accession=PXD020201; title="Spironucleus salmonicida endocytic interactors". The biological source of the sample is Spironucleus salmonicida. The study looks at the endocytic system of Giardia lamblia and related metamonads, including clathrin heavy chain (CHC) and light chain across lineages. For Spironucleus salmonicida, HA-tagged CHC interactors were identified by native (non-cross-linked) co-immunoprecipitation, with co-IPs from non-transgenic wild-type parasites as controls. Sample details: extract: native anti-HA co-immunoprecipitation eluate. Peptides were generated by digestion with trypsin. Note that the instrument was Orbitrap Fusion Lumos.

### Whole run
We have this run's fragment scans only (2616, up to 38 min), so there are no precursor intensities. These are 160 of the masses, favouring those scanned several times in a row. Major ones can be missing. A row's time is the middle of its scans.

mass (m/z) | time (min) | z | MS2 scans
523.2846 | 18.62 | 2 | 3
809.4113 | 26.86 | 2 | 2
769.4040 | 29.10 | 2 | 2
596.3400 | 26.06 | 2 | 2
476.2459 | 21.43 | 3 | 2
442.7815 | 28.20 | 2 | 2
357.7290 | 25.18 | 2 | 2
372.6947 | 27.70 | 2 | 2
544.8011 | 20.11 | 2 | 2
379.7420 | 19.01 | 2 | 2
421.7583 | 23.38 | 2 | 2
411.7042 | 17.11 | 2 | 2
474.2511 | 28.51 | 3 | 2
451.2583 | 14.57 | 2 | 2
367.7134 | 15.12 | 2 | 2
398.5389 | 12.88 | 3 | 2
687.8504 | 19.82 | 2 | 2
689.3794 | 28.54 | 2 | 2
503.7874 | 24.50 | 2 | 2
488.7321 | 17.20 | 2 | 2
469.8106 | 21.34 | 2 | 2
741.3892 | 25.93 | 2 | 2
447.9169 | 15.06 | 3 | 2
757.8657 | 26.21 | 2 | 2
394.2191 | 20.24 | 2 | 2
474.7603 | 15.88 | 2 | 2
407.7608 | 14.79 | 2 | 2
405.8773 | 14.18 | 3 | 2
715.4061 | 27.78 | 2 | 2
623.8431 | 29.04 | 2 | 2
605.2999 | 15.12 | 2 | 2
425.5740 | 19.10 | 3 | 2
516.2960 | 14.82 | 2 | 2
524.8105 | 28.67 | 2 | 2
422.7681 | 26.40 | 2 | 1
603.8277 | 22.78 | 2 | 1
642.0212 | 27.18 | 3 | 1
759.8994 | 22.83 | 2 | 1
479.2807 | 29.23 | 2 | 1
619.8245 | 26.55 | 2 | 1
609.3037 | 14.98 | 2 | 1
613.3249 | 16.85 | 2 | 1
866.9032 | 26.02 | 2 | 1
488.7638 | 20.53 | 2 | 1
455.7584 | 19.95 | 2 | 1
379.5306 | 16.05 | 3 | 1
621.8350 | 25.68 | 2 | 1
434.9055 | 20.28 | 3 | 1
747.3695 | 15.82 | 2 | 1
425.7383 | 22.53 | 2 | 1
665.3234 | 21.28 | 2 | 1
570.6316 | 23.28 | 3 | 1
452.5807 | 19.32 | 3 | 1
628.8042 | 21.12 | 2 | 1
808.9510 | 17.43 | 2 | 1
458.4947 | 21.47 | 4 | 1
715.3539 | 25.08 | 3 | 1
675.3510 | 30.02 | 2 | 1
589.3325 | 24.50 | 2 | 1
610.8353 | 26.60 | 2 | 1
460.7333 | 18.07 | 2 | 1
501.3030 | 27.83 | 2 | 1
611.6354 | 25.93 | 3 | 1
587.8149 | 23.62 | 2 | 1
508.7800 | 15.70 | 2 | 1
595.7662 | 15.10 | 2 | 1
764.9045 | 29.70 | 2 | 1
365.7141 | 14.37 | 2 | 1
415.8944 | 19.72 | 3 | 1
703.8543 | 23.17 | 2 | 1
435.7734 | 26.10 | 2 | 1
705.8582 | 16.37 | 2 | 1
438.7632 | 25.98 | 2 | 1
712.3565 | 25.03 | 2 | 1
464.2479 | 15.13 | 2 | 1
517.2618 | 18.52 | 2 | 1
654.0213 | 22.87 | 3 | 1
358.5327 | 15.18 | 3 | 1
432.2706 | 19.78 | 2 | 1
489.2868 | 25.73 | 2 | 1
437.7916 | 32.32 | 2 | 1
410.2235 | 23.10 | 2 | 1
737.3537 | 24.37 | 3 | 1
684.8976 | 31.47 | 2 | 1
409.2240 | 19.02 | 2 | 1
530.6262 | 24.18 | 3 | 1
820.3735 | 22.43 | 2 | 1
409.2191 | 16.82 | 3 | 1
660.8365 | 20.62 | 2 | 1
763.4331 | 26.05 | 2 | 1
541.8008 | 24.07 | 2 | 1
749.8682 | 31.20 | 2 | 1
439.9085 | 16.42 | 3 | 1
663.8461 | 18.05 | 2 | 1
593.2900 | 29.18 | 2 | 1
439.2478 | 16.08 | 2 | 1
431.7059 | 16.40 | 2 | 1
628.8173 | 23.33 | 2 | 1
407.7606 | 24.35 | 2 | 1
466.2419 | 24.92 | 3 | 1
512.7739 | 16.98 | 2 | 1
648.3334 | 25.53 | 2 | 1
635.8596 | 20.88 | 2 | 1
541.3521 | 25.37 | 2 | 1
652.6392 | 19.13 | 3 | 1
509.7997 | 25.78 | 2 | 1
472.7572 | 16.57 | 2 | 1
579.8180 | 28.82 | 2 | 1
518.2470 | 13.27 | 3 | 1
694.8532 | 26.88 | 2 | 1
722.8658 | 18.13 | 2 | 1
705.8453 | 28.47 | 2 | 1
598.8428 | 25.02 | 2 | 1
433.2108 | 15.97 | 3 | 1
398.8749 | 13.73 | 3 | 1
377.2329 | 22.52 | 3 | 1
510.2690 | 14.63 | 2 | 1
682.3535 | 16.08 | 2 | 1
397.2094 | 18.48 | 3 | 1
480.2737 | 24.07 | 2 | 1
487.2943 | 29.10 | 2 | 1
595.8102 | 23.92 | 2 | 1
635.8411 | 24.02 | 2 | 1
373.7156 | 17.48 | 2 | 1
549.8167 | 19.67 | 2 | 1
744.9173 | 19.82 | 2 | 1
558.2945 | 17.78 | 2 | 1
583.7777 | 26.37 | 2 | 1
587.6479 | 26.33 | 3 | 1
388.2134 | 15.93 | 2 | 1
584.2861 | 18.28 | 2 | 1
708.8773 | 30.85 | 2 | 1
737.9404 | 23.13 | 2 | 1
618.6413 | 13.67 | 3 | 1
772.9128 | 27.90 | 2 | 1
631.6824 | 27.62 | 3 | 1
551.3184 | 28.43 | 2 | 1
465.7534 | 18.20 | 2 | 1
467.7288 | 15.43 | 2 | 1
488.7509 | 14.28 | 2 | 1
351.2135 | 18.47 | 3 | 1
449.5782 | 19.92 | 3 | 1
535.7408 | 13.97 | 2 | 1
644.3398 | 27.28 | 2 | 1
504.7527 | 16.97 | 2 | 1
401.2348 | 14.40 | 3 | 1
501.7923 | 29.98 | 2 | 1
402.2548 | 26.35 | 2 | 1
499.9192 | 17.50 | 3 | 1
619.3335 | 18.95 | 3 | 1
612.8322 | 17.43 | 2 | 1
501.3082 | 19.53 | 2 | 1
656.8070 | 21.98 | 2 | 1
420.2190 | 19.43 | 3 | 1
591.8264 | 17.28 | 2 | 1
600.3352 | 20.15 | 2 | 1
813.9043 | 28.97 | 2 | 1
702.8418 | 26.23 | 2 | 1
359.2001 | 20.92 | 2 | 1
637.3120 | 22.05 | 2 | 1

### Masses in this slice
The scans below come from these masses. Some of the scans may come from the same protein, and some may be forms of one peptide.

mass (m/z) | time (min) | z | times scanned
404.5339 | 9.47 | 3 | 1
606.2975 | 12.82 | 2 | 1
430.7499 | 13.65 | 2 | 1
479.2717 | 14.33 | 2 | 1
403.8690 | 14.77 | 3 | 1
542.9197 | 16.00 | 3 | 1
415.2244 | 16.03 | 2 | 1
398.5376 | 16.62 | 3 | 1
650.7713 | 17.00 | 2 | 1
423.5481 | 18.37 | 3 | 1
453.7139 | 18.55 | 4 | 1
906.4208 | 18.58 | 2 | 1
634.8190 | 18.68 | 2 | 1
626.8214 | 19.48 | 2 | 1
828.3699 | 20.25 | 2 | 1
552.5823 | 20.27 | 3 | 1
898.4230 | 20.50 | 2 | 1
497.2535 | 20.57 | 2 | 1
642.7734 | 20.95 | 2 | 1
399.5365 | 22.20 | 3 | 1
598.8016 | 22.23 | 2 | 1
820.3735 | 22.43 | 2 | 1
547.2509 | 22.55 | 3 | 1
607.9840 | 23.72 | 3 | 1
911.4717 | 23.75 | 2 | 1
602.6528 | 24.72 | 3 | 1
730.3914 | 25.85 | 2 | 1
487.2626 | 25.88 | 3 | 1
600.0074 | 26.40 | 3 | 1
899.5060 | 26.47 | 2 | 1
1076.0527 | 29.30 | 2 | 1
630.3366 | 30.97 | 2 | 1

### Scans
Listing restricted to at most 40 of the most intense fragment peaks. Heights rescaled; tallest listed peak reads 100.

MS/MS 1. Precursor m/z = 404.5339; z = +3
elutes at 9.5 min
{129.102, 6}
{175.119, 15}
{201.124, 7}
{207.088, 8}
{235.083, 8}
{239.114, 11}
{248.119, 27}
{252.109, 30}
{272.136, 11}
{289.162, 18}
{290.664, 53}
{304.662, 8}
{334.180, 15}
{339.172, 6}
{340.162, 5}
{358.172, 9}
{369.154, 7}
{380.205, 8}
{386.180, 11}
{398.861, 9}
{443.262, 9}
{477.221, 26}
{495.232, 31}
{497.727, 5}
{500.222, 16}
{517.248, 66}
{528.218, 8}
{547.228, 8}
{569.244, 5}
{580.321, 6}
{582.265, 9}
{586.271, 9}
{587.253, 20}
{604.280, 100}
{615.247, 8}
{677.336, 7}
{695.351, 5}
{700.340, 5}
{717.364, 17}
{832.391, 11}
Rank 1: HNKDISNNNR (0.99)
Source protein: Cytosolic HSP70 (SS50377_14414, V6LYF2)
Marked peaks: 175.119 is y1, 201.124 is IS internal, 235.083 is b2-NH3, 239.114 is b4-H2O^2, 248.119 is b4^2, 252.109 is b2, 272.136 is y2-NH3, 289.162 is y2, 304.662 is b5^2, 339.172 is b6-H2O^2, 358.172 is NKD internal, 380.205 is b3, 386.180 is y3-NH3, 398.861 is precursor-NH3^3, 477.221 is b4-H2O, 495.232 is b4, 500.222 is y4-NH3, 517.248 is y4, 586.271 is y5-H2O, 587.253 is y5-NH3, 604.280 is y5, 677.336 is b6-H2O, 695.351 is b6, 700.340 is y6-NH3, 717.364 is y6, 832.391 is y7

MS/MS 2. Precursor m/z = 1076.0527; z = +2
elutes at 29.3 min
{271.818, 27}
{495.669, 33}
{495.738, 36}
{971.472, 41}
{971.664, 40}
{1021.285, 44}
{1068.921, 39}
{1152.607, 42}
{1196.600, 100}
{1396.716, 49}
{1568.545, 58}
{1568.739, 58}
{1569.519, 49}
Rank 1: EVQDAVITVPAYFTDAQRK (0.55)
Source protein: Cytosolic HSP70 (SS50377_14414, V6LYF2), if the peptide is right
Marked peaks: 1196.600 is y10, 1396.716 is y12

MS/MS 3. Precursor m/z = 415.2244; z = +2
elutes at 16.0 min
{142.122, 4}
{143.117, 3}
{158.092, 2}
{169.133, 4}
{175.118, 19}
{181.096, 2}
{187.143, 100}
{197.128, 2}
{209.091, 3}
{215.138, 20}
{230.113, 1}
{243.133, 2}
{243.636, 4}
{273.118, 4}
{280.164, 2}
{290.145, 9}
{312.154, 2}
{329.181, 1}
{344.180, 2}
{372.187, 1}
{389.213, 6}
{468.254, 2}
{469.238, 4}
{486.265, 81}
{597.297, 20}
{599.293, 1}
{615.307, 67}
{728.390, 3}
Rank 1: TIEPVDR (0.99)
Source protein: Cytosolic HSP70 (SS50377_14414, V6LYF2)
Marked peaks: 158.092 is y1-NH3, 175.118 is y1, 187.143 is a2, 197.128 is b2-H2O, 215.138 is b2, 243.133 is IE internal, 243.636 is y4^2, 273.118 is y2-NH3, 290.145 is y2, 312.154 is PVD internal, 344.180 is b3, 372.187 is y3-NH3, 389.213 is y3, 468.254 is y4-H2O, 469.238 is y4-NH3, 486.265 is y4, 597.297 is y5-H2O, 615.307 is y5, 728.390 is y6

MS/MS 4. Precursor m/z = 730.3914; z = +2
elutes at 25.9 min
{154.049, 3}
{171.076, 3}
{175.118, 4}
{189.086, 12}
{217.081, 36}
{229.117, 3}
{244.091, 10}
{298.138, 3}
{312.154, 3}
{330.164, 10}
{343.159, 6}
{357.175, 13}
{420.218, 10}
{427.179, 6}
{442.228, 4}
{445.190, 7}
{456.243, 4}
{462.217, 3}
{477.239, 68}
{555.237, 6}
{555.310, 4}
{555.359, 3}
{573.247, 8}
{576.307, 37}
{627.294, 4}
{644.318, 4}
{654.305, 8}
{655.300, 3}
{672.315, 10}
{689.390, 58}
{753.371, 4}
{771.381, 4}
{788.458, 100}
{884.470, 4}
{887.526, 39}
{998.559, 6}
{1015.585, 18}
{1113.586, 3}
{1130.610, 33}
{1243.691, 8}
Rank 1: SEIDQVVLVGGSTR (0.99)
Source protein: Cytosolic HSP70 (SS50377_14414, V6LYF2)
Marked peaks: 175.118 is y1, 189.086 is a2, 217.081 is b2, 229.117 is ID internal, 244.091 is DQ internal, 312.154 is b3-H2O, 330.164 is b3, 343.159 is DQV internal, 357.175 is IDQ internal, 420.218 is y4, 427.179 is b4-H2O, 442.228 is DQVV internal, 445.190 is b4, 456.243 is IDQV internal, 477.239 is y5, 555.237 is b5-H2O, 573.247 is b5, 576.307 is y6, 644.318 is a6, 654.305 is b6-H2O, 672.315 is b6, 689.390 is y7, 753.371 is b7-H2O, 771.381 is b7, 788.458 is y8, 884.470 is b8, 887.526 is y9, 998.559 is y10-NH3, 1015.585 is y10, 1113.586 is y11-NH3, 1130.610 is y11, 1243.691 is y12

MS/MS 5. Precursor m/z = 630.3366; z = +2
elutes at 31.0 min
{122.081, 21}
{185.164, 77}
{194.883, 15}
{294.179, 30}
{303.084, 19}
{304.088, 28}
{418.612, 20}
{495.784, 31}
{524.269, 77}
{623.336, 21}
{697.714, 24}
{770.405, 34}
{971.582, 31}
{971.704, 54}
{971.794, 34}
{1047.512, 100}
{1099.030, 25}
Rank 1: LVNYFVTEFK (0.99)
Source protein: Cytosolic HSP70 (SS50377_14414, V6LYF2)
Marked peaks: 185.164 is a2, 294.179 is y2, 524.269 is y4, 623.336 is y5, 770.405 is y6, 1047.512 is y8

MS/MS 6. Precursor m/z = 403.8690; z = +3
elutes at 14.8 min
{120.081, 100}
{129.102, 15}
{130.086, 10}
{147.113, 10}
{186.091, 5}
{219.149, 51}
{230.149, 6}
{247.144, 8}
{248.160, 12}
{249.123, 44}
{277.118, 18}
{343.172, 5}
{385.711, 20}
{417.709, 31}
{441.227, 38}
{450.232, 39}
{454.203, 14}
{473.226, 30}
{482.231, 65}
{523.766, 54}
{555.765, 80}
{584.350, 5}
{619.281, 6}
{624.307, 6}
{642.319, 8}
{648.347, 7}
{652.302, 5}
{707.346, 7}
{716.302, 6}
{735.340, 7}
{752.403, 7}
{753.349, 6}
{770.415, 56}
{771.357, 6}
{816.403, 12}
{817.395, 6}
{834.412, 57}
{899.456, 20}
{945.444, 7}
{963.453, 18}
Rank 1: VFEGERPM(+15.99)TK (0.99)
Source protein: Cytosolic HSP70 (SS50377_14414, V6LYF2)
Marked peaks: 120.081 is immonium F, 129.102 is y1-H2O, 130.086 is y1-NH3, 147.113 is y1, 219.149 is a2, 230.149 is y2-H2O, 247.144 is b2, 248.160 is y2, 249.123 is FE-CO internal, 277.118 is FE internal, 343.172 is GER internal, 385.711 is y7-CH4SO^2, 417.709 is y7^2, 450.232 is y8-CH4SO^2, 473.226 is y8-H2O^2, 482.231 is y8^2, 523.766 is y9-CH4SO^2, 555.765 is y9^2, 584.350 is y5-CH4SO, 648.347 is y5, 770.415 is y7-CH4SO, 816.403 is y7-H2O, 834.412 is y7, 899.456 is y8-CH4SO, 945.444 is y8-H2O, 963.453 is y8

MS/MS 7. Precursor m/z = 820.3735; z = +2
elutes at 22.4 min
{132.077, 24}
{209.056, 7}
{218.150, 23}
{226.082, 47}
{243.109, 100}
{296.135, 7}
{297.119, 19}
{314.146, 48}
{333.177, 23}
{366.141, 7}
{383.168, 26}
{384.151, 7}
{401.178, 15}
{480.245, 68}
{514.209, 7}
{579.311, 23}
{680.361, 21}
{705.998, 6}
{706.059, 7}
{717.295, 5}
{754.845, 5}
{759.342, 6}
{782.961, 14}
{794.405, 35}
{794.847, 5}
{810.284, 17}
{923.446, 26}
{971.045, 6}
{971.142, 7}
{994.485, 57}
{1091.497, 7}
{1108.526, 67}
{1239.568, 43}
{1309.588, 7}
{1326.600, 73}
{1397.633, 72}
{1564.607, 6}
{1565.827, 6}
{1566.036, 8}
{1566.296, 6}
Rank 1: NQASMNAENTVFDAK (0.99)
Source protein: Cytosolic HSP70 (SS50377_14414, V6LYF2)
Marked peaks: 218.150 is y2, 226.082 is b2-NH3, 243.109 is b2, 296.135 is b3-H2O, 297.119 is b3-NH3, 314.146 is b3, 333.177 is y3, 383.168 is b4-H2O, 384.151 is b4-NH3, 401.178 is b4, 480.245 is y4, 514.209 is b5-H2O, 579.311 is y5, 680.361 is y6, 717.295 is b7, 794.405 is y7, 923.446 is y8, 994.485 is y9, 1091.497 is y10-NH3, 1108.526 is y10, 1239.568 is y11, 1326.600 is y12, 1397.633 is y13

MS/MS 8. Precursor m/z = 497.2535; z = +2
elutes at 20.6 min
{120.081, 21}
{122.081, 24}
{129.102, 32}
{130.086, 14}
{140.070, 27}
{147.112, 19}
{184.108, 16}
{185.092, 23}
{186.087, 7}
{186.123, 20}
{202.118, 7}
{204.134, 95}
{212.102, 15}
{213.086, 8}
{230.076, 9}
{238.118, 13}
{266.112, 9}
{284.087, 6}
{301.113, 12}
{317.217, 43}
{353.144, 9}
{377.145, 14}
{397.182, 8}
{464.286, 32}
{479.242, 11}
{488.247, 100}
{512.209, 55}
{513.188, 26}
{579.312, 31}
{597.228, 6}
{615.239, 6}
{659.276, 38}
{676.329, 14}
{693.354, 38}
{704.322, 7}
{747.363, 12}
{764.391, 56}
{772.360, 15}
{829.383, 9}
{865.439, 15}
Rank 1: QTANDFLGK (0.99)
Source protein: Cytosolic HSP70 (SS50377_14414, V6LYF2)
Marked peaks: 120.081 is immonium F, 129.102 is y1-H2O, 130.086 is y1-NH3, 147.112 is y1, 186.087 is AN internal, 186.123 is y2-H2O, 202.118 is a2, 204.134 is y2, 212.102 is b2-H2O, 213.086 is b2-NH3, 230.076 is ND internal, 301.113 is AND internal, 317.217 is y3, 377.145 is NDF internal, 397.182 is b4-H2O, 464.286 is y4, 488.247 is precursor-H2O^2, 512.209 is b5-H2O, 513.188 is b5-NH3, 579.312 is y5, 659.276 is b6-H2O, 676.329 is y6-NH3, 693.354 is y6, 747.363 is y7-NH3, 764.391 is y7, 772.360 is b7-H2O, 829.383 is b8-H2O, 865.439 is y8

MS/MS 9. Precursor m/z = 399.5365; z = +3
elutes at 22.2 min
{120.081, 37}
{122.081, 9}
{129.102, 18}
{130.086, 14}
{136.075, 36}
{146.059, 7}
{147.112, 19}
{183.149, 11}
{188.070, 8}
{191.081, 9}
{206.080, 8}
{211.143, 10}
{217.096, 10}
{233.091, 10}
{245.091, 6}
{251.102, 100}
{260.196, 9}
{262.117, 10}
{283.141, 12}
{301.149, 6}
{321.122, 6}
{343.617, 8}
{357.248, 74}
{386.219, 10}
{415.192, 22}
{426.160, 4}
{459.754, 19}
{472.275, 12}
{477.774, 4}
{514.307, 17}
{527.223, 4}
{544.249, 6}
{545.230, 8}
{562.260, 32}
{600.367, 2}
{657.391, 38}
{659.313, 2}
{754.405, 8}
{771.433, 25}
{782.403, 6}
Rank 1: DYFNGKDPLK (0.99)
Source protein: Cytosolic HSP70 (SS50377_14414, V6LYF2)
Marked peaks: 120.081 is immonium F, 129.102 is y1-H2O, 130.086 is y1-NH3, 136.075 is immonium Y, 147.112 is y1, 183.149 is PL-CO internal, 211.143 is PL internal, 251.102 is a2, 260.196 is y2, 262.117 is FN internal, 301.149 is GKD internal, 357.248 is y3, 386.219 is y7^2, 415.192 is NGKD internal, 426.160 is b3, 459.754 is y8^2, 472.275 is y4, 600.367 is y5, 657.391 is y6, 754.405 is y7-NH3, 771.433 is y7

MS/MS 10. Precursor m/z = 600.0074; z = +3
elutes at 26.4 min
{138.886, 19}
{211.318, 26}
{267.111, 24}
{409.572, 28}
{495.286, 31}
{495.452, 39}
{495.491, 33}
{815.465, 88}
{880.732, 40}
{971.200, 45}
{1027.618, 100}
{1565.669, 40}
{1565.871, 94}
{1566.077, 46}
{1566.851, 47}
Rank 1: SEIDQVVLVGGSTRIPK (0.60)
Source protein: Cytosolic HSP70 (SS50377_14414, V6LYF2), if the peptide is right
Marked peaks: 815.465 is y8, 1027.618 is y10

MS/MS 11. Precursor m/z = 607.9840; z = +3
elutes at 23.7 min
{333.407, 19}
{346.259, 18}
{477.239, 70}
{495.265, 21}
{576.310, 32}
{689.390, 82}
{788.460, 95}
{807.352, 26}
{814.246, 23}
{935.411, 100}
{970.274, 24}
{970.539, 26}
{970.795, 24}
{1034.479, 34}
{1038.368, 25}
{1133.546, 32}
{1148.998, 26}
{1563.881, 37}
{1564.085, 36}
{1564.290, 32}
Against scan 4, the neutral mass is about 362.16 Da heavier. Recurring here: scan 4's y5, y6, y7 and y8. Moved by the same mass: scan 4's b4 to 807.352 (b7 here), b5 to 935.411 (b8 here), b6 to 1034.479 (b9 here), b7 to 1133.546 (b10 here).
Rank 1: M(+15.99)SKSEIDQVVLVGGSTR (0.90)
Source protein: Cytosolic HSP70 (SS50377_14414, V6LYF2)
Marked peaks: 477.239 is y5, 576.310 is y6, 689.390 is y7, 788.460 is y8, 807.352 is b7, 935.411 is b8, 1034.479 is b9, 1133.546 is b10

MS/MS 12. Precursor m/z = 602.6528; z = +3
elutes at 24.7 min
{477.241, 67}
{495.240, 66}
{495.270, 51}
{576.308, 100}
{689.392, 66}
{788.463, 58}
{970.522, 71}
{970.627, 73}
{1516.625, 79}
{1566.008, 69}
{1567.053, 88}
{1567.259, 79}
Relative to scan 11, the neutral mass is about 15.99 Da lighter. The peaks in common include scan 11's y5, y6, y7 and y8.
Rank 1: MSKSEIDQVVLVGGSTR (0.90)
Source protein: Cytosolic HSP70 (SS50377_14414, V6LYF2)
Marked peaks: 477.241 is y5, 576.308 is y6, 689.392 is y7, 788.463 is y8

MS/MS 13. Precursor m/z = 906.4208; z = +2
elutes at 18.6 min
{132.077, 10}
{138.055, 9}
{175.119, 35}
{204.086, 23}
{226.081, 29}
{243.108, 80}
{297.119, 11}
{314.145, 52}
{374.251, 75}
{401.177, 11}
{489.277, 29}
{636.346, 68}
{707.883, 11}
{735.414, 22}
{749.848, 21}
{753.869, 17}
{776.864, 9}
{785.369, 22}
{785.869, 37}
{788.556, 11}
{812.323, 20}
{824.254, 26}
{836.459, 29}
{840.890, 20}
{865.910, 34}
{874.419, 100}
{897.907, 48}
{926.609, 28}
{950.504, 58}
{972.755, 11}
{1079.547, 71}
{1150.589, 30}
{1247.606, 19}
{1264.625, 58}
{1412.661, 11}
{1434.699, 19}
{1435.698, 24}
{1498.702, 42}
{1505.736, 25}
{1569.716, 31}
Against scan 7, the neutral mass is about 172.09 Da heavier. Recurring here: that scan's b2, b3 and b4. Shifted by that mass: that scan's y12 to 1498.702 (y13 here).
Rank 1: NQASM(+15.99)NAENTVFDAKR (0.99)
Source protein: Cytosolic HSP70 (SS50377_14414, V6LYF2)
Marked peaks: 175.119 is y1, 226.081 is b2-NH3, 243.108 is b2, 297.119 is b3-NH3, 314.145 is b3, 374.251 is y3, 401.177 is b4, 489.277 is y4, 636.346 is y5, 735.414 is y6, 749.848 is y13^2, 785.369 is y14^2, 785.869 is y14^2 M+1, 836.459 is y7, 840.890 is y15-NH3^2, 874.419 is precursor-CH4SO^2, 897.907 is precursor-NH3^2, 950.504 is y8, 1079.547 is y9, 1150.589 is y10, 1247.606 is y11-NH3, 1264.625 is y11, 1434.699 is y13-CH4SO, 1435.698 is y13-CH4SO M+1, 1498.702 is y13, 1505.736 is y14-CH4SO

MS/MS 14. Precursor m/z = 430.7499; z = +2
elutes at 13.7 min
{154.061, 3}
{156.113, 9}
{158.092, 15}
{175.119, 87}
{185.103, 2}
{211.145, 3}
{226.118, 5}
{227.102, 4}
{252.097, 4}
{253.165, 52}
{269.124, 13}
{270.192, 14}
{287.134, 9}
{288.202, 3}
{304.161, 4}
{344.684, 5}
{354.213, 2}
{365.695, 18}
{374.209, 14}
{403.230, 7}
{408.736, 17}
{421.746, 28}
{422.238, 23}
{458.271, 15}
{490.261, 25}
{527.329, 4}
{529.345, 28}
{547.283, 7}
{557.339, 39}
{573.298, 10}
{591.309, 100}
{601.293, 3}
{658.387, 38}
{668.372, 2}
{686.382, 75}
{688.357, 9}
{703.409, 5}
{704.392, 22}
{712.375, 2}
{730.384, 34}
Rank 1: LRTSVER (0.98)
Source protein: Cytosolic HSP70 (SS50377_14414, V6LYF2)
Marked peaks: 158.092 is y1-NH3, 175.119 is y1, 253.165 is b2-NH3, 270.192 is b2, 287.134 is y2-NH3, 304.161 is y2, 354.213 is b3-NH3, 365.695 is y6-NH3^2, 374.209 is y6^2, 403.230 is y3, 421.746 is precursor-H2O^2, 422.238 is precursor-NH3^2, 458.271 is b4, 490.261 is y4, 529.345 is a5, 557.339 is b5, 573.298 is y5-H2O, 591.309 is y5, 658.387 is a6, 668.372 is b6-H2O, 686.382 is b6, 730.384 is y6-NH3

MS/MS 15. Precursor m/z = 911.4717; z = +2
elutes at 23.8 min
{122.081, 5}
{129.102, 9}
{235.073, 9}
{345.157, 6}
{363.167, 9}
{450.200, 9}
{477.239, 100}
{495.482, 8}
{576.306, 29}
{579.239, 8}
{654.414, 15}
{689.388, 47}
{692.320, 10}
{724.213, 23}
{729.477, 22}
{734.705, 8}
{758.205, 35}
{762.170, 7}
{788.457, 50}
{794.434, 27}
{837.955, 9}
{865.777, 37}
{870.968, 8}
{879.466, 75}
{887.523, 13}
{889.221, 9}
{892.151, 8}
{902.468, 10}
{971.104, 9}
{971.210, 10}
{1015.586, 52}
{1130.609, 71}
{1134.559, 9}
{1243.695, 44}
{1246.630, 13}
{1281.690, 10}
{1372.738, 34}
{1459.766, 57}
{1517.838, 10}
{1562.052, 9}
The same neutral mass as scan 11, in a different charge state and at about the same time. Recurring here: that scan's y5, y6, y7 and y8.
Rank 1: M(+15.99)SKSEIDQVVLVGGSTR (0.99)
Source protein: Cytosolic HSP70 (SS50377_14414, V6LYF2)
Marked peaks: 235.073 is b2, 345.157 is b3-H2O, 363.167 is b3, 450.200 is b4, 477.239 is y5, 576.306 is y6, 579.239 is b5, 689.388 is y7, 692.320 is b6, 788.457 is y8, 794.434 is y15^2, 837.955 is y16^2, 879.466 is precursor-CH4SO^2, 887.523 is y9, 902.468 is precursor-H2O^2, 1015.586 is y10, 1130.609 is y11, 1243.695 is y12, 1246.630 is b11, 1281.690 is b12-CH4SO, 1372.738 is y13

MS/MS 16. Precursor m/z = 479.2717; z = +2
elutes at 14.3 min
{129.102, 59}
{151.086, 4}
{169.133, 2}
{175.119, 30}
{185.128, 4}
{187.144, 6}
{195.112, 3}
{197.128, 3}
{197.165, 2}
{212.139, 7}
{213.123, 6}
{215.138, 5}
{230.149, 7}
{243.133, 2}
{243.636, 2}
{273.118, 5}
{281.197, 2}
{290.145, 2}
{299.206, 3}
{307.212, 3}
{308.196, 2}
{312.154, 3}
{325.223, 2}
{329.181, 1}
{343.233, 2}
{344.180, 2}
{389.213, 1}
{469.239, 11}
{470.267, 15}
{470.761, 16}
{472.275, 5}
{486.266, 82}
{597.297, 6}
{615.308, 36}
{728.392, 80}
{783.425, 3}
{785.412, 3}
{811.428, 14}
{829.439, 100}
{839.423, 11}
Compared with scan 3, this peptide measures about 128.09 Da heavier. Shared peaks include scan 3's y1, y2, y3, y4, y4^2, y5 and y6. Shifted by that mass: that scan's b2 to 343.233 (b3 here), b3 to 472.275 (b4 here).
Rank 1: KTIEPVDR (0.99)
Source protein: Cytosolic HSP70 (SS50377_14414, V6LYF2)
Marked peaks: 169.133 is PV-CO internal, 175.119 is y1, 187.144 is TI-CO internal, 197.128 is PV internal, 212.139 is b2-H2O, 213.123 is b2-NH3, 215.138 is TI internal, 230.149 is b2, 243.133 is IE internal, 243.636 is y4^2, 273.118 is y2-NH3, 290.145 is y2, 312.154 is PVD internal, 325.223 is b3-H2O, 343.233 is b3, 344.180 is TIE internal, 389.213 is y3, 469.239 is y4-NH3, 470.267 is precursor-H2O^2, 470.761 is precursor-NH3^2, 472.275 is b4, 486.266 is y4, 597.297 is y5-H2O, 615.308 is y5, 728.392 is y6, 783.425 is b7, 811.428 is y7-H2O, 829.439 is y7

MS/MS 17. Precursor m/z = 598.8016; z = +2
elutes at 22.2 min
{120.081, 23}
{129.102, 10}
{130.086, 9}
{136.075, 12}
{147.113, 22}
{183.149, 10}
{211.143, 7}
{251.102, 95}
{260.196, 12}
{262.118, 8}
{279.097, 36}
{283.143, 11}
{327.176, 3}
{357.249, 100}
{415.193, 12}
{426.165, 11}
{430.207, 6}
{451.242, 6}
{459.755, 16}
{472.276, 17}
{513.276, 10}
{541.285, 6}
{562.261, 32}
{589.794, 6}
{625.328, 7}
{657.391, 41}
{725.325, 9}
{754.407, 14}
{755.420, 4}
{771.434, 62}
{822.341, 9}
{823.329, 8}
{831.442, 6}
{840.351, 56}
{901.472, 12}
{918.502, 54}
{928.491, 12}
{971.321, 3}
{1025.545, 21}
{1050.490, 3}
Same neutral mass as scan 9, at another charge and at about the same time. The peaks in common include that scan's b3, y1, y2, y3, y4, y6, y7 and y8^2.
Rank 1: DYFNGKDPLK (0.99)
Source protein: Cytosolic HSP70 (SS50377_14414, V6LYF2)
Marked peaks: 120.081 is immonium F, 129.102 is y1-H2O, 130.086 is y1-NH3, 136.075 is immonium Y, 147.113 is y1, 183.149 is PL-CO internal, 211.143 is PL internal, 251.102 is a2, 260.196 is y2, 262.118 is FN internal, 279.097 is b2, 357.249 is y3, 415.193 is NGKD internal, 426.165 is b3, 451.242 is y8-NH3^2, 459.755 is y8^2, 472.276 is y4, 541.285 is y9^2, 589.794 is precursor-H2O^2, 657.391 is y6, 725.325 is b6, 754.407 is y7-NH3, 771.434 is y7, 822.341 is b7-H2O, 823.329 is b7-NH3, 840.351 is b7, 901.472 is y8-NH3, 918.502 is y8, 1050.490 is b9

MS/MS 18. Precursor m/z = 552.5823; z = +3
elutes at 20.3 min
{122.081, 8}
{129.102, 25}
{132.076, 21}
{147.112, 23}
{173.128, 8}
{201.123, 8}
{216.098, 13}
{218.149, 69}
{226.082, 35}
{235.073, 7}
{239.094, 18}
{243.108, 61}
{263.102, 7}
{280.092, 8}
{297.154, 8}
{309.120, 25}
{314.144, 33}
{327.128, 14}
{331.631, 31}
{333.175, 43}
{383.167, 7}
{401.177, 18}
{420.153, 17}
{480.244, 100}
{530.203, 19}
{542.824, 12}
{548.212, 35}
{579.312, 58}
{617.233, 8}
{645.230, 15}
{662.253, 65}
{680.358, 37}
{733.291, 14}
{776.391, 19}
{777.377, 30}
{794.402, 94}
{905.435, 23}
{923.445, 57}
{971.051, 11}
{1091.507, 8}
Against scan 7, the neutral mass is about 15.99 Da heavier. Shared peaks include scan 7's b4, y2, y3, y4, y5, y6, y7 and y8. Shifted by that mass: scan 7's b7 to 733.291.
Rank 1: NQASM(+15.99)NAENTVFDAK (0.99)
Source protein: Cytosolic HSP70 (SS50377_14414, V6LYF2)
Marked peaks: 129.102 is y1-H2O, 147.112 is y1, 201.123 is y2-NH3, 216.098 is NT internal, 218.149 is y2, 226.082 is b2-NH3, 235.073 is SM(+15.99) internal, 243.108 is b2, 263.102 is FD internal, 314.144 is b3, 333.175 is y3, 383.167 is b4-H2O, 401.177 is b4, 420.153 is ASM(+15.99)N internal, 480.244 is y4, 530.203 is b5-H2O, 548.212 is b5, 579.312 is y5, 645.230 is b6-NH3, 662.253 is b6, 680.358 is y6, 733.291 is b7, 776.391 is y7-H2O, 777.377 is y7-NH3, 794.402 is y7, 905.435 is y8-H2O, 923.445 is y8, 1091.507 is y10-NH3

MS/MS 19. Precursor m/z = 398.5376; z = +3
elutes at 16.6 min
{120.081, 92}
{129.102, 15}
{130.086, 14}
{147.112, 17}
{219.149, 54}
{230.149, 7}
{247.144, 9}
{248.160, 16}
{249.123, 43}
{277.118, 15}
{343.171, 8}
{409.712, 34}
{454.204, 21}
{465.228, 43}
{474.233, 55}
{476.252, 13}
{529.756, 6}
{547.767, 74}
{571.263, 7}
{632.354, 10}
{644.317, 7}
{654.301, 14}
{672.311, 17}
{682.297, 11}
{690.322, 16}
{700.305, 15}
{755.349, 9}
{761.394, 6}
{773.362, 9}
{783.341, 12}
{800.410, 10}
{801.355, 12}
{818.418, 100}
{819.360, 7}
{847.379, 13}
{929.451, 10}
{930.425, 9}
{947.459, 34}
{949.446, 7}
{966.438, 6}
Against scan 6, this peptide measures about 15.99 Da lighter. Recurring here: scan 6's b2, y1 and y2. Moved by the same mass, divided by the ion's charge: that scan's y5 to 632.354, y7 to 818.418, y7^2 to 409.712, y8 to 947.459, y8^2 to 474.233.
Rank 1: VFEGERPMTK (0.99)
Source protein: Cytosolic HSP70 (SS50377_14414, V6LYF2)
Marked peaks: 120.081 is immonium F, 129.102 is y1-H2O, 130.086 is y1-NH3, 147.112 is y1, 219.149 is a2, 230.149 is y2-H2O, 247.144 is b2, 248.160 is y2, 249.123 is FE-CO internal, 277.118 is FE internal, 343.171 is GER internal, 409.712 is y7^2, 465.228 is y8-H2O^2, 474.233 is y8^2, 476.252 is y4, 547.767 is y9^2, 632.354 is y5, 761.394 is y6, 800.410 is y7-H2O, 818.418 is y7, 929.451 is y8-H2O, 930.425 is y8-NH3, 947.459 is y8

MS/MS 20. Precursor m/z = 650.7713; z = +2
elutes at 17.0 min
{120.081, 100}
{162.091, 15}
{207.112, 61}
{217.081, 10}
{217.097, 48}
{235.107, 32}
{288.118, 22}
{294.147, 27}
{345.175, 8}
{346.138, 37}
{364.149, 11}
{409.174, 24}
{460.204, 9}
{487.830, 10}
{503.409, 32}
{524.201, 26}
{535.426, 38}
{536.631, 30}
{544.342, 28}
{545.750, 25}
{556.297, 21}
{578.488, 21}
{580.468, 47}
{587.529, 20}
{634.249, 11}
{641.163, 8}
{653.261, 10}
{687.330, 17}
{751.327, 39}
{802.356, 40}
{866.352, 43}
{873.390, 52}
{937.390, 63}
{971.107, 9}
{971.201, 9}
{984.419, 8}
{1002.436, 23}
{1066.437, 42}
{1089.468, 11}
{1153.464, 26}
Rank 1: FSEADVQDDM(+15.99)K (0.99)
Source protein: Cytosolic HSP70 (SS50377_14414, V6LYF2)
Marked peaks: 120.081 is immonium F, 207.112 is a2, 217.081 is SE internal, 217.097 is b2-H2O, 235.107 is b2, 288.118 is SEA internal, 294.147 is y2, 345.175 is y3-CH4SO, 346.138 is b3-H2O, 364.149 is b3, 409.174 is y3, 460.204 is y4-CH4SO, 524.201 is y4, 634.249 is y5-H2O, 687.330 is y6-CH4SO, 751.327 is y6, 802.356 is y7-CH4SO, 866.352 is y7, 873.390 is y8-CH4SO, 937.390 is y8, 1002.436 is y9-CH4SO, 1066.437 is y9, 1089.468 is y10-CH4SO, 1153.464 is y10

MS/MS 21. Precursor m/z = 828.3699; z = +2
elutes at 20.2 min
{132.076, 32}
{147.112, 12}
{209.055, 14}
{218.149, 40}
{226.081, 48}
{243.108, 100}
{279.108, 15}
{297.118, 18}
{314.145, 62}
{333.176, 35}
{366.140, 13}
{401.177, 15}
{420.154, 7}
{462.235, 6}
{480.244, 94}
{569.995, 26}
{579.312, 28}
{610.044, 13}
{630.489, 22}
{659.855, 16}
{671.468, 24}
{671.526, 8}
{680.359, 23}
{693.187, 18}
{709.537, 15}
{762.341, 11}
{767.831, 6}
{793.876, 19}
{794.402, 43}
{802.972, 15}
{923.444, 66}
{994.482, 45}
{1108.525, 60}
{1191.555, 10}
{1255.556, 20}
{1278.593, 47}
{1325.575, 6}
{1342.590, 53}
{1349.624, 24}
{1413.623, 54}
Same neutral mass as scan 18, in a different charge state and at about the same time. Shared peaks include scan 18's y1, y2, y3, y4, y5, y6, y7 and y8.
Rank 1: NQASM(+15.99)NAENTVFDAK (0.99)
Source protein: Cytosolic HSP70 (SS50377_14414, V6LYF2)
Marked peaks: 147.112 is y1, 218.149 is y2, 226.081 is b2-NH3, 243.108 is b2, 297.118 is b3-NH3, 314.145 is b3, 333.176 is y3, 401.177 is b4, 420.154 is ASM(+15.99)N internal, 462.235 is y4-H2O, 480.244 is y4, 579.312 is y5, 680.359 is y6, 762.341 is y14-H2O^2, 794.402 is y7, 923.444 is y8, 994.482 is y9, 1108.525 is y10, 1191.555 is y11-CH4SO, 1255.556 is y11, 1278.593 is y12-CH4SO, 1325.575 is y12-NH3, 1342.590 is y12, 1349.624 is y13-CH4SO, 1413.623 is y13

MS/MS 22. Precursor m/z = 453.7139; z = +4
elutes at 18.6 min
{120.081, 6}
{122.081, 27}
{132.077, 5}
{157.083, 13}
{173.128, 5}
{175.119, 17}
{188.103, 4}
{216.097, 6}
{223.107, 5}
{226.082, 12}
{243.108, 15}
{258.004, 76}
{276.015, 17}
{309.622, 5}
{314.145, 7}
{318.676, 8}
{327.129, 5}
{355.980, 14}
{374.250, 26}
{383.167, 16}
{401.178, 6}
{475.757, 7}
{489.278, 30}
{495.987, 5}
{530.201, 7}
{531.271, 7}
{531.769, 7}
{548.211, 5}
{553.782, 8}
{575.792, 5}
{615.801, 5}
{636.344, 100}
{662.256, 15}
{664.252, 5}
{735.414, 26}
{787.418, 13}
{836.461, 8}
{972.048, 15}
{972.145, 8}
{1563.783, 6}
The same neutral mass as scan 13, at another charge and at about the same time. Shared peaks include that scan's b3, b4, y1, y3, y4, y5, y6 and y7.
Rank 1: NQASM(+15.99)NAENTVFDAKR (0.99)
Source protein: Cytosolic HSP70 (SS50377_14414, V6LYF2)
Marked peaks: 120.081 is immonium F, 175.119 is y1, 188.103 is NT-CO internal, 216.097 is NT internal, 226.082 is b2-NH3, 243.108 is b2, 314.145 is b3, 318.676 is y5^2, 374.250 is y3, 383.167 is b4-H2O, 401.178 is b4, 475.757 is y8^2, 489.278 is y4, 530.201 is b5-H2O, 531.271 is y9-H2O^2, 531.769 is y9-NH3^2, 548.211 is b5, 575.792 is y10^2, 636.344 is y5, 662.256 is b6, 735.414 is y6, 836.461 is y7

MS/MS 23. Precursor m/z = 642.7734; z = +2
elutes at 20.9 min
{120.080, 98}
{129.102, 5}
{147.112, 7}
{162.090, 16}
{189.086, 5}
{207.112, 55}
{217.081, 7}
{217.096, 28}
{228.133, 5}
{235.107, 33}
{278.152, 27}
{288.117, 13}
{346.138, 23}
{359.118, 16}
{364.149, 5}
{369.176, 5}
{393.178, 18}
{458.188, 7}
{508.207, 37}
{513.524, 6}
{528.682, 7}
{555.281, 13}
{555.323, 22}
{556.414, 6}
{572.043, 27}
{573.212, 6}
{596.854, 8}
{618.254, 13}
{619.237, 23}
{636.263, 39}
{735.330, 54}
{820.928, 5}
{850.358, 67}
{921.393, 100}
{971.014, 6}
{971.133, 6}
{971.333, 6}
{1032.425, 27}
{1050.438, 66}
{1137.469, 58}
Relative to scan 20, the neutral mass is about 16.00 Da lighter. Shared peaks include that scan's b2 and b3. Shifted by that mass: scan 20's y2 to 278.152, y3 to 393.178, y4 to 508.207, y6 to 735.330, y7 to 850.358.
Rank 1: FSEADVQDDMK (0.99)
Source protein: Cytosolic HSP70 (SS50377_14414, V6LYF2)
Marked peaks: 120.080 is immonium F, 129.102 is y1-H2O, 147.112 is y1, 189.086 is SE-CO internal, 207.112 is a2, 217.081 is SE internal, 217.096 is b2-H2O, 228.133 is VQ internal, 235.107 is b2, 278.152 is y2, 288.117 is SEA internal, 346.138 is b3-H2O, 359.118 is QDD internal, 364.149 is b3, 393.178 is y3, 458.188 is DVQD internal, 508.207 is y4, 618.254 is y5-H2O, 619.237 is y5-NH3, 636.263 is y5, 735.330 is y6, 850.358 is y7, 921.393 is y8, 1032.425 is y9-H2O, 1050.438 is y9, 1137.469 is y10

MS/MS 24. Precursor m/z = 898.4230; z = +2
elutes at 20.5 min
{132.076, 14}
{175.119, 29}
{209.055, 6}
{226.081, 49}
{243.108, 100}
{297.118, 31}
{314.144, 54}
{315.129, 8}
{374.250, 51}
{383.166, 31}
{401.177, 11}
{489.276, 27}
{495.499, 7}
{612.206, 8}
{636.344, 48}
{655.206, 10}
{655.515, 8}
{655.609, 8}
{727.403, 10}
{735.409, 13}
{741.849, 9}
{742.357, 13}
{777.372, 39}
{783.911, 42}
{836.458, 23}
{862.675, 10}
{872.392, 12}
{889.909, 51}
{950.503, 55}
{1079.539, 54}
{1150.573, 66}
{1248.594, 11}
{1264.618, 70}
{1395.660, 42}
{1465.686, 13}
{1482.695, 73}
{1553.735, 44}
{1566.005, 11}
Compared with scan 22, this peptide measures about 16.00 Da lighter. Shared peaks include that scan's b3, b4, y1, y3, y4, y5, y6 and y7.
Rank 1: NQASMNAENTVFDAKR (0.99)
Source protein: Cytosolic HSP70 (SS50377_14414, V6LYF2)
Marked peaks: 175.119 is y1, 226.081 is b2-NH3, 243.108 is b2, 297.118 is b3-NH3, 314.144 is b3, 315.129 is NAE internal, 374.250 is y3, 383.166 is b4-H2O, 401.177 is b4, 489.276 is y4, 636.344 is y5, 735.409 is y6, 741.849 is y13^2, 742.357 is y13^2 M+1, 777.372 is y14^2, 836.458 is y7, 889.909 is precursor-NH3^2, 950.503 is y8, 1079.539 is y9, 1150.573 is y10, 1264.618 is y11, 1395.660 is y12, 1465.686 is y13-NH3, 1482.695 is y13, 1553.735 is y14

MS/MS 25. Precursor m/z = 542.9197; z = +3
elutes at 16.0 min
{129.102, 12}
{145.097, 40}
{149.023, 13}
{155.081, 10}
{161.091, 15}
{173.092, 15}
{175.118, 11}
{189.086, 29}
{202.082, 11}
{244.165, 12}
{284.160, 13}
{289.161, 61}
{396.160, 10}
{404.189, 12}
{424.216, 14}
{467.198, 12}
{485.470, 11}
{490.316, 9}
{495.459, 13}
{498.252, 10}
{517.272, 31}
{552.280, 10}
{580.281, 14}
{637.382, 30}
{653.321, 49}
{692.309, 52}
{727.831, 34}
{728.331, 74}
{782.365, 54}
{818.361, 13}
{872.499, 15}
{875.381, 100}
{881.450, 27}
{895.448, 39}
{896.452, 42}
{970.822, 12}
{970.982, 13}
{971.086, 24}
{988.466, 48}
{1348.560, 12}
Rank 1: ATAGNSHLGGEDIDNR (0.99)
Source protein: Cytosolic HSP70 (SS50377_14414, V6LYF2)
Marked peaks: 145.097 is a2, 155.081 is b2-H2O, 173.092 is b2, 175.118 is y1, 202.082 is NS internal, 289.161 is y2, 396.160 is GNSH internal, 404.189 is y3, 517.272 is y4, 692.309 is y13^2, 727.831 is y14^2, 818.361 is y7, 875.381 is y8, 988.466 is y9

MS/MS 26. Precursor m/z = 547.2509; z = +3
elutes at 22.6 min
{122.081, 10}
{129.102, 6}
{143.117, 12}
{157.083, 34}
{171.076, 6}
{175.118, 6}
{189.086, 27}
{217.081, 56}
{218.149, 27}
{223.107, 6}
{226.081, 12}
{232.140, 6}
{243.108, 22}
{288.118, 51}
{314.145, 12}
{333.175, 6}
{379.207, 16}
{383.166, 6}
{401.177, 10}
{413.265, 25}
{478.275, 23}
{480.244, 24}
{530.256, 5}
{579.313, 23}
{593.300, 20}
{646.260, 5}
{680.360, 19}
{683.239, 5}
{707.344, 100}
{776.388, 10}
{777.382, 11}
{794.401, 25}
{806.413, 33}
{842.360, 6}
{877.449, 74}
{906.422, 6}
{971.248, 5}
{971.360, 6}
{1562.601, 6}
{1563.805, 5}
Same neutral mass as scan 7, in a different charge state and at about the same time. Shared peaks include that scan's b3, b4, y2, y3, y4, y5, y6 and y7.
Rank 1: NQASMNAENTVFDAK (0.99)
Source protein: Cytosolic HSP70 (SS50377_14414, V6LYF2)
Marked peaks: 129.102 is y1-H2O, 218.149 is y2, 226.081 is b2-NH3, 243.108 is b2, 314.145 is b3, 333.175 is y3, 383.166 is b4-H2O, 401.177 is b4, 480.244 is y4, 579.313 is y5, 646.260 is b6, 680.360 is y6, 776.388 is y7-H2O, 777.382 is y7-NH3, 794.401 is y7, 906.422 is y8-NH3

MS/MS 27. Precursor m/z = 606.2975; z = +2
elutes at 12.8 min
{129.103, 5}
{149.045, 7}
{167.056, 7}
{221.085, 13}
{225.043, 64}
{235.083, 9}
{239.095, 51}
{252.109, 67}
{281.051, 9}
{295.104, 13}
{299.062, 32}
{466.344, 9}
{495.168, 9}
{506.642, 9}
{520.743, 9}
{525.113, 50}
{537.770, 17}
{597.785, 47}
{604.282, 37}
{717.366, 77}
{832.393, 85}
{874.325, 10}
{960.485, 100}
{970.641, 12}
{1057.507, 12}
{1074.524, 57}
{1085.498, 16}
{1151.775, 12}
Same neutral mass as scan 1, at another charge, but 3 min later. Shared peaks include scan 1's b2, y5, y6 and y7.
Rank 1: HNKDISNNNR (0.99)
Source protein: Cytosolic HSP70 (SS50377_14414, V6LYF2)
Marked peaks: 235.083 is b2-NH3, 252.109 is b2, 537.770 is y9^2, 597.785 is precursor-NH3^2, 604.282 is y5, 717.366 is y6, 832.393 is y7, 960.485 is y8, 1057.507 is y9-NH3, 1074.524 is y9

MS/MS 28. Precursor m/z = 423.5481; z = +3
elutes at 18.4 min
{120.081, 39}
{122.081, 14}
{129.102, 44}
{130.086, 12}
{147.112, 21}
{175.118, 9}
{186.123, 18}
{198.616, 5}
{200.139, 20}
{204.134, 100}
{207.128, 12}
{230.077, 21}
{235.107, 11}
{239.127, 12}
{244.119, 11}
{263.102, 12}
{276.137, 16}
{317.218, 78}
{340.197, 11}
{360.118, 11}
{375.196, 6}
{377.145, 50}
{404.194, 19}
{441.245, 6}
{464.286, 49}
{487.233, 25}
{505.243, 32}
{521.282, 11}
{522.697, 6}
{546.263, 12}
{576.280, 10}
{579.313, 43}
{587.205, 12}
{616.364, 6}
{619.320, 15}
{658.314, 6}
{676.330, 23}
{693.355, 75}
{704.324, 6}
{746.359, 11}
Relative to scan 8, this peptide measures about 275.13 Da heavier. Recurring here: that scan's y1, y2, y3, y4, y5 and y6.
Rank 1: M(+15.99)KQTANDFLGK (0.99)
Source protein: Cytosolic HSP70 (SS50377_14414, V6LYF2)
Marked peaks: 120.081 is immonium F, 129.102 is y1-H2O, 130.086 is y1-NH3, 147.112 is y1, 186.123 is y2-H2O, 204.134 is y2, 230.077 is ND internal, 235.107 is DF-CO internal, 244.119 is b4-H2O^2, 263.102 is DF internal, 276.137 is b2, 317.218 is y3, 340.197 is b3-CH4SO, 377.145 is NDF internal, 404.194 is b3, 441.245 is b4-CH4SO, 464.286 is y4, 487.233 is b4-H2O, 505.243 is b4, 576.280 is b5, 579.313 is y5, 676.330 is y6-NH3, 693.355 is y6

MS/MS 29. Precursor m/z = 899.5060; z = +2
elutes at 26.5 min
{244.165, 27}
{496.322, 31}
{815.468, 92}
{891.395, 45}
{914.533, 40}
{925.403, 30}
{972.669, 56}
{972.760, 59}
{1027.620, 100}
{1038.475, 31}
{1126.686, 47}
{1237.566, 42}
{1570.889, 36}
Relative to scan 4, this peptide measures about 338.23 Da heavier. Shifted by that mass: scan 4's y5 to 815.468 (y8 here), y6 to 914.533 (y9 here), y7 to 1027.620 (y10 here), y8 to 1126.686 (y11 here).
Rank 1: SEIDQVVLVGGSTRIPK (0.90)
Source protein: Cytosolic HSP70 (SS50377_14414, V6LYF2)
Marked peaks: 244.165 is y2, 496.322 is y4-NH3, 815.468 is y8, 914.533 is y9, 1027.620 is y10, 1126.686 is y11

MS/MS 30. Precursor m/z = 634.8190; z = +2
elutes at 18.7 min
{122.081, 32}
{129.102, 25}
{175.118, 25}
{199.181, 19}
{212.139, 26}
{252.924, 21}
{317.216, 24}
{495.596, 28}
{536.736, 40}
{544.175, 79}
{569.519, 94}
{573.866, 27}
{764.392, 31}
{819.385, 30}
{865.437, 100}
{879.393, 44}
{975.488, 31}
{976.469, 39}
Against scan 8, this peptide measures about 275.13 Da heavier. Shared peaks include that scan's y3, y7 and y8.
Rank 1: M(+15.99)KQTANDFLGK (0.90)
Source protein: Cytosolic HSP70 (SS50377_14414, V6LYF2)
Marked peaks: 129.102 is y1-H2O, 212.139 is b2-CH4SO, 317.216 is y3, 764.392 is y7, 865.437 is y8, 975.488 is y9-H2O, 976.469 is y9-NH3

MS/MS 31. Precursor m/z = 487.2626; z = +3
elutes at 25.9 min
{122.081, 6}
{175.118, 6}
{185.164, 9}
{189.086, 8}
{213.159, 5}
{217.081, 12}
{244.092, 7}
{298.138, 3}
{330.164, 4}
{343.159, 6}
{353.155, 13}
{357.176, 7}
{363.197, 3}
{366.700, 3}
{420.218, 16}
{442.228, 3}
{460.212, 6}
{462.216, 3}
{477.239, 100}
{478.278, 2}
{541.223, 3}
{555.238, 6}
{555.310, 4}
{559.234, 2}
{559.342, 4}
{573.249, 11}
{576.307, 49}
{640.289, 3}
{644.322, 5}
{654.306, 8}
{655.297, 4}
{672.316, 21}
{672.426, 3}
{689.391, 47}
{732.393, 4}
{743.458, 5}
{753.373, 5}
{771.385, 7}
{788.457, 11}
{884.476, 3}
The same neutral mass as scan 4, in a different charge state and at about the same time. Shared peaks include that scan's b7, b8, y1, y4, y5, y6, y7 and y8.
Rank 1: SEIDQVVLVGGSTR (0.99)
Source protein: Cytosolic HSP70 (SS50377_14414, V6LYF2)
Marked peaks: 175.118 is y1, 185.164 is VL-CO internal, 189.086 is a2, 213.159 is VL internal, 217.081 is b2, 244.092 is DQ internal, 330.164 is b3, 343.159 is DQV internal, 357.176 is IDQ internal, 363.197 is y3, 420.218 is y4, 442.228 is DQVV internal, 460.212 is y5-NH3, 477.239 is y5, 555.238 is b5-H2O, 573.249 is b5, 576.307 is y6, 644.322 is a6, 654.306 is b6-H2O, 672.316 is b6, 689.391 is y7, 753.373 is b7-H2O, 771.385 is b7, 788.457 is y8, 884.476 is b8

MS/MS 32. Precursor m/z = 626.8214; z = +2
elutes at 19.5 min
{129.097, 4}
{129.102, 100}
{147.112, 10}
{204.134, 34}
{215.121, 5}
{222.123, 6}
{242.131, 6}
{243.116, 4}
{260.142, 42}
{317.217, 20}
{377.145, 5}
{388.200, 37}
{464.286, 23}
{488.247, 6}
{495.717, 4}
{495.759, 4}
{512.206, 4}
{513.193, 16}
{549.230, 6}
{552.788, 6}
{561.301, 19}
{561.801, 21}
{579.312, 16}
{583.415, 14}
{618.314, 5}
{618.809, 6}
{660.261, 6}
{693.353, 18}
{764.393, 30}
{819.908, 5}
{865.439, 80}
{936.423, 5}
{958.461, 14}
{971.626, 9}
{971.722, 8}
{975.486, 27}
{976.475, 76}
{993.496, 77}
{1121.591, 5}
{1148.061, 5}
Against scan 28, the neutral mass is about 15.99 Da lighter. Shared peaks include that scan's y1, y2, y3, y4, y5 and y6. Moved by the same mass: scan 28's b2 to 260.142, b3 to 388.200.
Rank 1: MKQTANDFLGK (0.99)
Source protein: Cytosolic HSP70 (SS50377_14414, V6LYF2)
Marked peaks: 129.102 is y1-H2O, 147.112 is y1, 204.134 is y2, 242.131 is b2-H2O, 243.116 is b2-NH3, 260.142 is b2, 317.217 is y3, 377.145 is NDF internal, 388.200 is b3, 464.286 is y4, 488.247 is y9-H2O^2, 552.788 is y10-NH3^2, 561.301 is y10^2, 561.801 is y10^2 M+1, 579.312 is y5, 693.353 is y6, 764.393 is y7, 865.439 is y8, 936.423 is b8, 975.486 is y9-H2O, 976.475 is y9-NH3, 993.496 is y9, 1121.591 is y10

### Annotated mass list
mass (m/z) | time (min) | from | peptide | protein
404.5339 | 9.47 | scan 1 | HNKDISNNNR | Cytosolic HSP70 (V6LYF2)
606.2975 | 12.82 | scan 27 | HNKDISNNNR | Cytosolic HSP70 (V6LYF2)
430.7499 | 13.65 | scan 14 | LRTSVER | Cytosolic HSP70 (V6LYF2)
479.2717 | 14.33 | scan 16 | KTIEPVDR | Cytosolic HSP70 (V6LYF2)
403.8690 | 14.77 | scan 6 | VFEGERPM(+15.99)TK | Cytosolic HSP70 (V6LYF2)
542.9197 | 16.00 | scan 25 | ATAGNSHLGGEDIDNR | Cytosolic HSP70 (V6LYF2)
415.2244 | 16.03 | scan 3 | TIEPVDR | Cytosolic HSP70 (V6LYF2)
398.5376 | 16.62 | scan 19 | VFEGERPMTK | Cytosolic HSP70 (V6LYF2)
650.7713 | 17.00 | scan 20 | FSEADVQDDM(+15.99)K | Cytosolic HSP70 (V6LYF2)
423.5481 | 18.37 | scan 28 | M(+15.99)KQTANDFLGK | Cytosolic HSP70 (V6LYF2)
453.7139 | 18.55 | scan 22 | NQASM(+15.99)NAENTVFDAKR | Cytosolic HSP70 (V6LYF2)
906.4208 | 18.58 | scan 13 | NQASM(+15.99)NAENTVFDAKR | Cytosolic HSP70 (V6LYF2)
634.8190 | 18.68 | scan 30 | M(+15.99)KQTANDFLGK | Cytosolic HSP70 (V6LYF2)
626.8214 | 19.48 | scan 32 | MKQTANDFLGK | Cytosolic HSP70 (V6LYF2)
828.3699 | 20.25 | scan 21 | NQASM(+15.99)NAENTVFDAK | Cytosolic HSP70 (V6LYF2)
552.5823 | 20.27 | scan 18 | NQASM(+15.99)NAENTVFDAK | Cytosolic HSP70 (V6LYF2)
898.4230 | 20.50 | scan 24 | NQASMNAENTVFDAKR | Cytosolic HSP70 (V6LYF2)
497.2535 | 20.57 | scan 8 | QTANDFLGK | Cytosolic HSP70 (V6LYF2)
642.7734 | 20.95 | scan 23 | FSEADVQDDMK | Cytosolic HSP70 (V6LYF2)
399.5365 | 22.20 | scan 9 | DYFNGKDPLK | Cytosolic HSP70 (V6LYF2)
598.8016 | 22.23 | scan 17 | DYFNGKDPLK | Cytosolic HSP70 (V6LYF2)
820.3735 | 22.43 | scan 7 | NQASMNAENTVFDAK | Cytosolic HSP70 (V6LYF2)
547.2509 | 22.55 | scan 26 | NQASMNAENTVFDAK | Cytosolic HSP70 (V6LYF2)
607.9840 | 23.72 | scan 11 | M(+15.99)SKSEIDQVVLVGGSTR | Cytosolic HSP70 (V6LYF2)
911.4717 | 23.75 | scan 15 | M(+15.99)SKSEIDQVVLVGGSTR | Cytosolic HSP70 (V6LYF2)
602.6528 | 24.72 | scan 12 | MSKSEIDQVVLVGGSTR | Cytosolic HSP70 (V6LYF2)
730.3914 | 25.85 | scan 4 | SEIDQVVLVGGSTR | Cytosolic HSP70 (V6LYF2)
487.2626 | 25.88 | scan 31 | SEIDQVVLVGGSTR | Cytosolic HSP70 (V6LYF2)
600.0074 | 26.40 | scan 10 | SEIDQVVLVGGSTRIPK (uncertain) | Cytosolic HSP70 (V6LYF2), if the peptide is right
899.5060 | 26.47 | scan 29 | SEIDQVVLVGGSTRIPK | Cytosolic HSP70 (V6LYF2)
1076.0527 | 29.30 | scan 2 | EVQDAVITVPAYFTDAQRK (uncertain) | Cytosolic HSP70 (V6LYF2), if the peptide is right
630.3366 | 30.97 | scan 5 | LVNYFVTEFK | Cytosolic HSP70 (V6LYF2)

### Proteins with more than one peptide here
- Scans 1, 3, 4, 5, 6, 7, 8, 9, 11, 12, 13, 14, 15, 16, 17, 18, 19, 20, 21, 22, 23, 24, 25, 26, 27, 28, 29, 30, 31 and 32: 16 peptides of Cytosolic HSP70 (SS50377_14414, V6LYF2). These scans cover residues 56-71, 77-87, 126-136, 224-249, 252-261, 266-272, 315-322, 329-348, 355-364 and 447-456 of its 807 residues. Scans 2 and 10 may belong here too.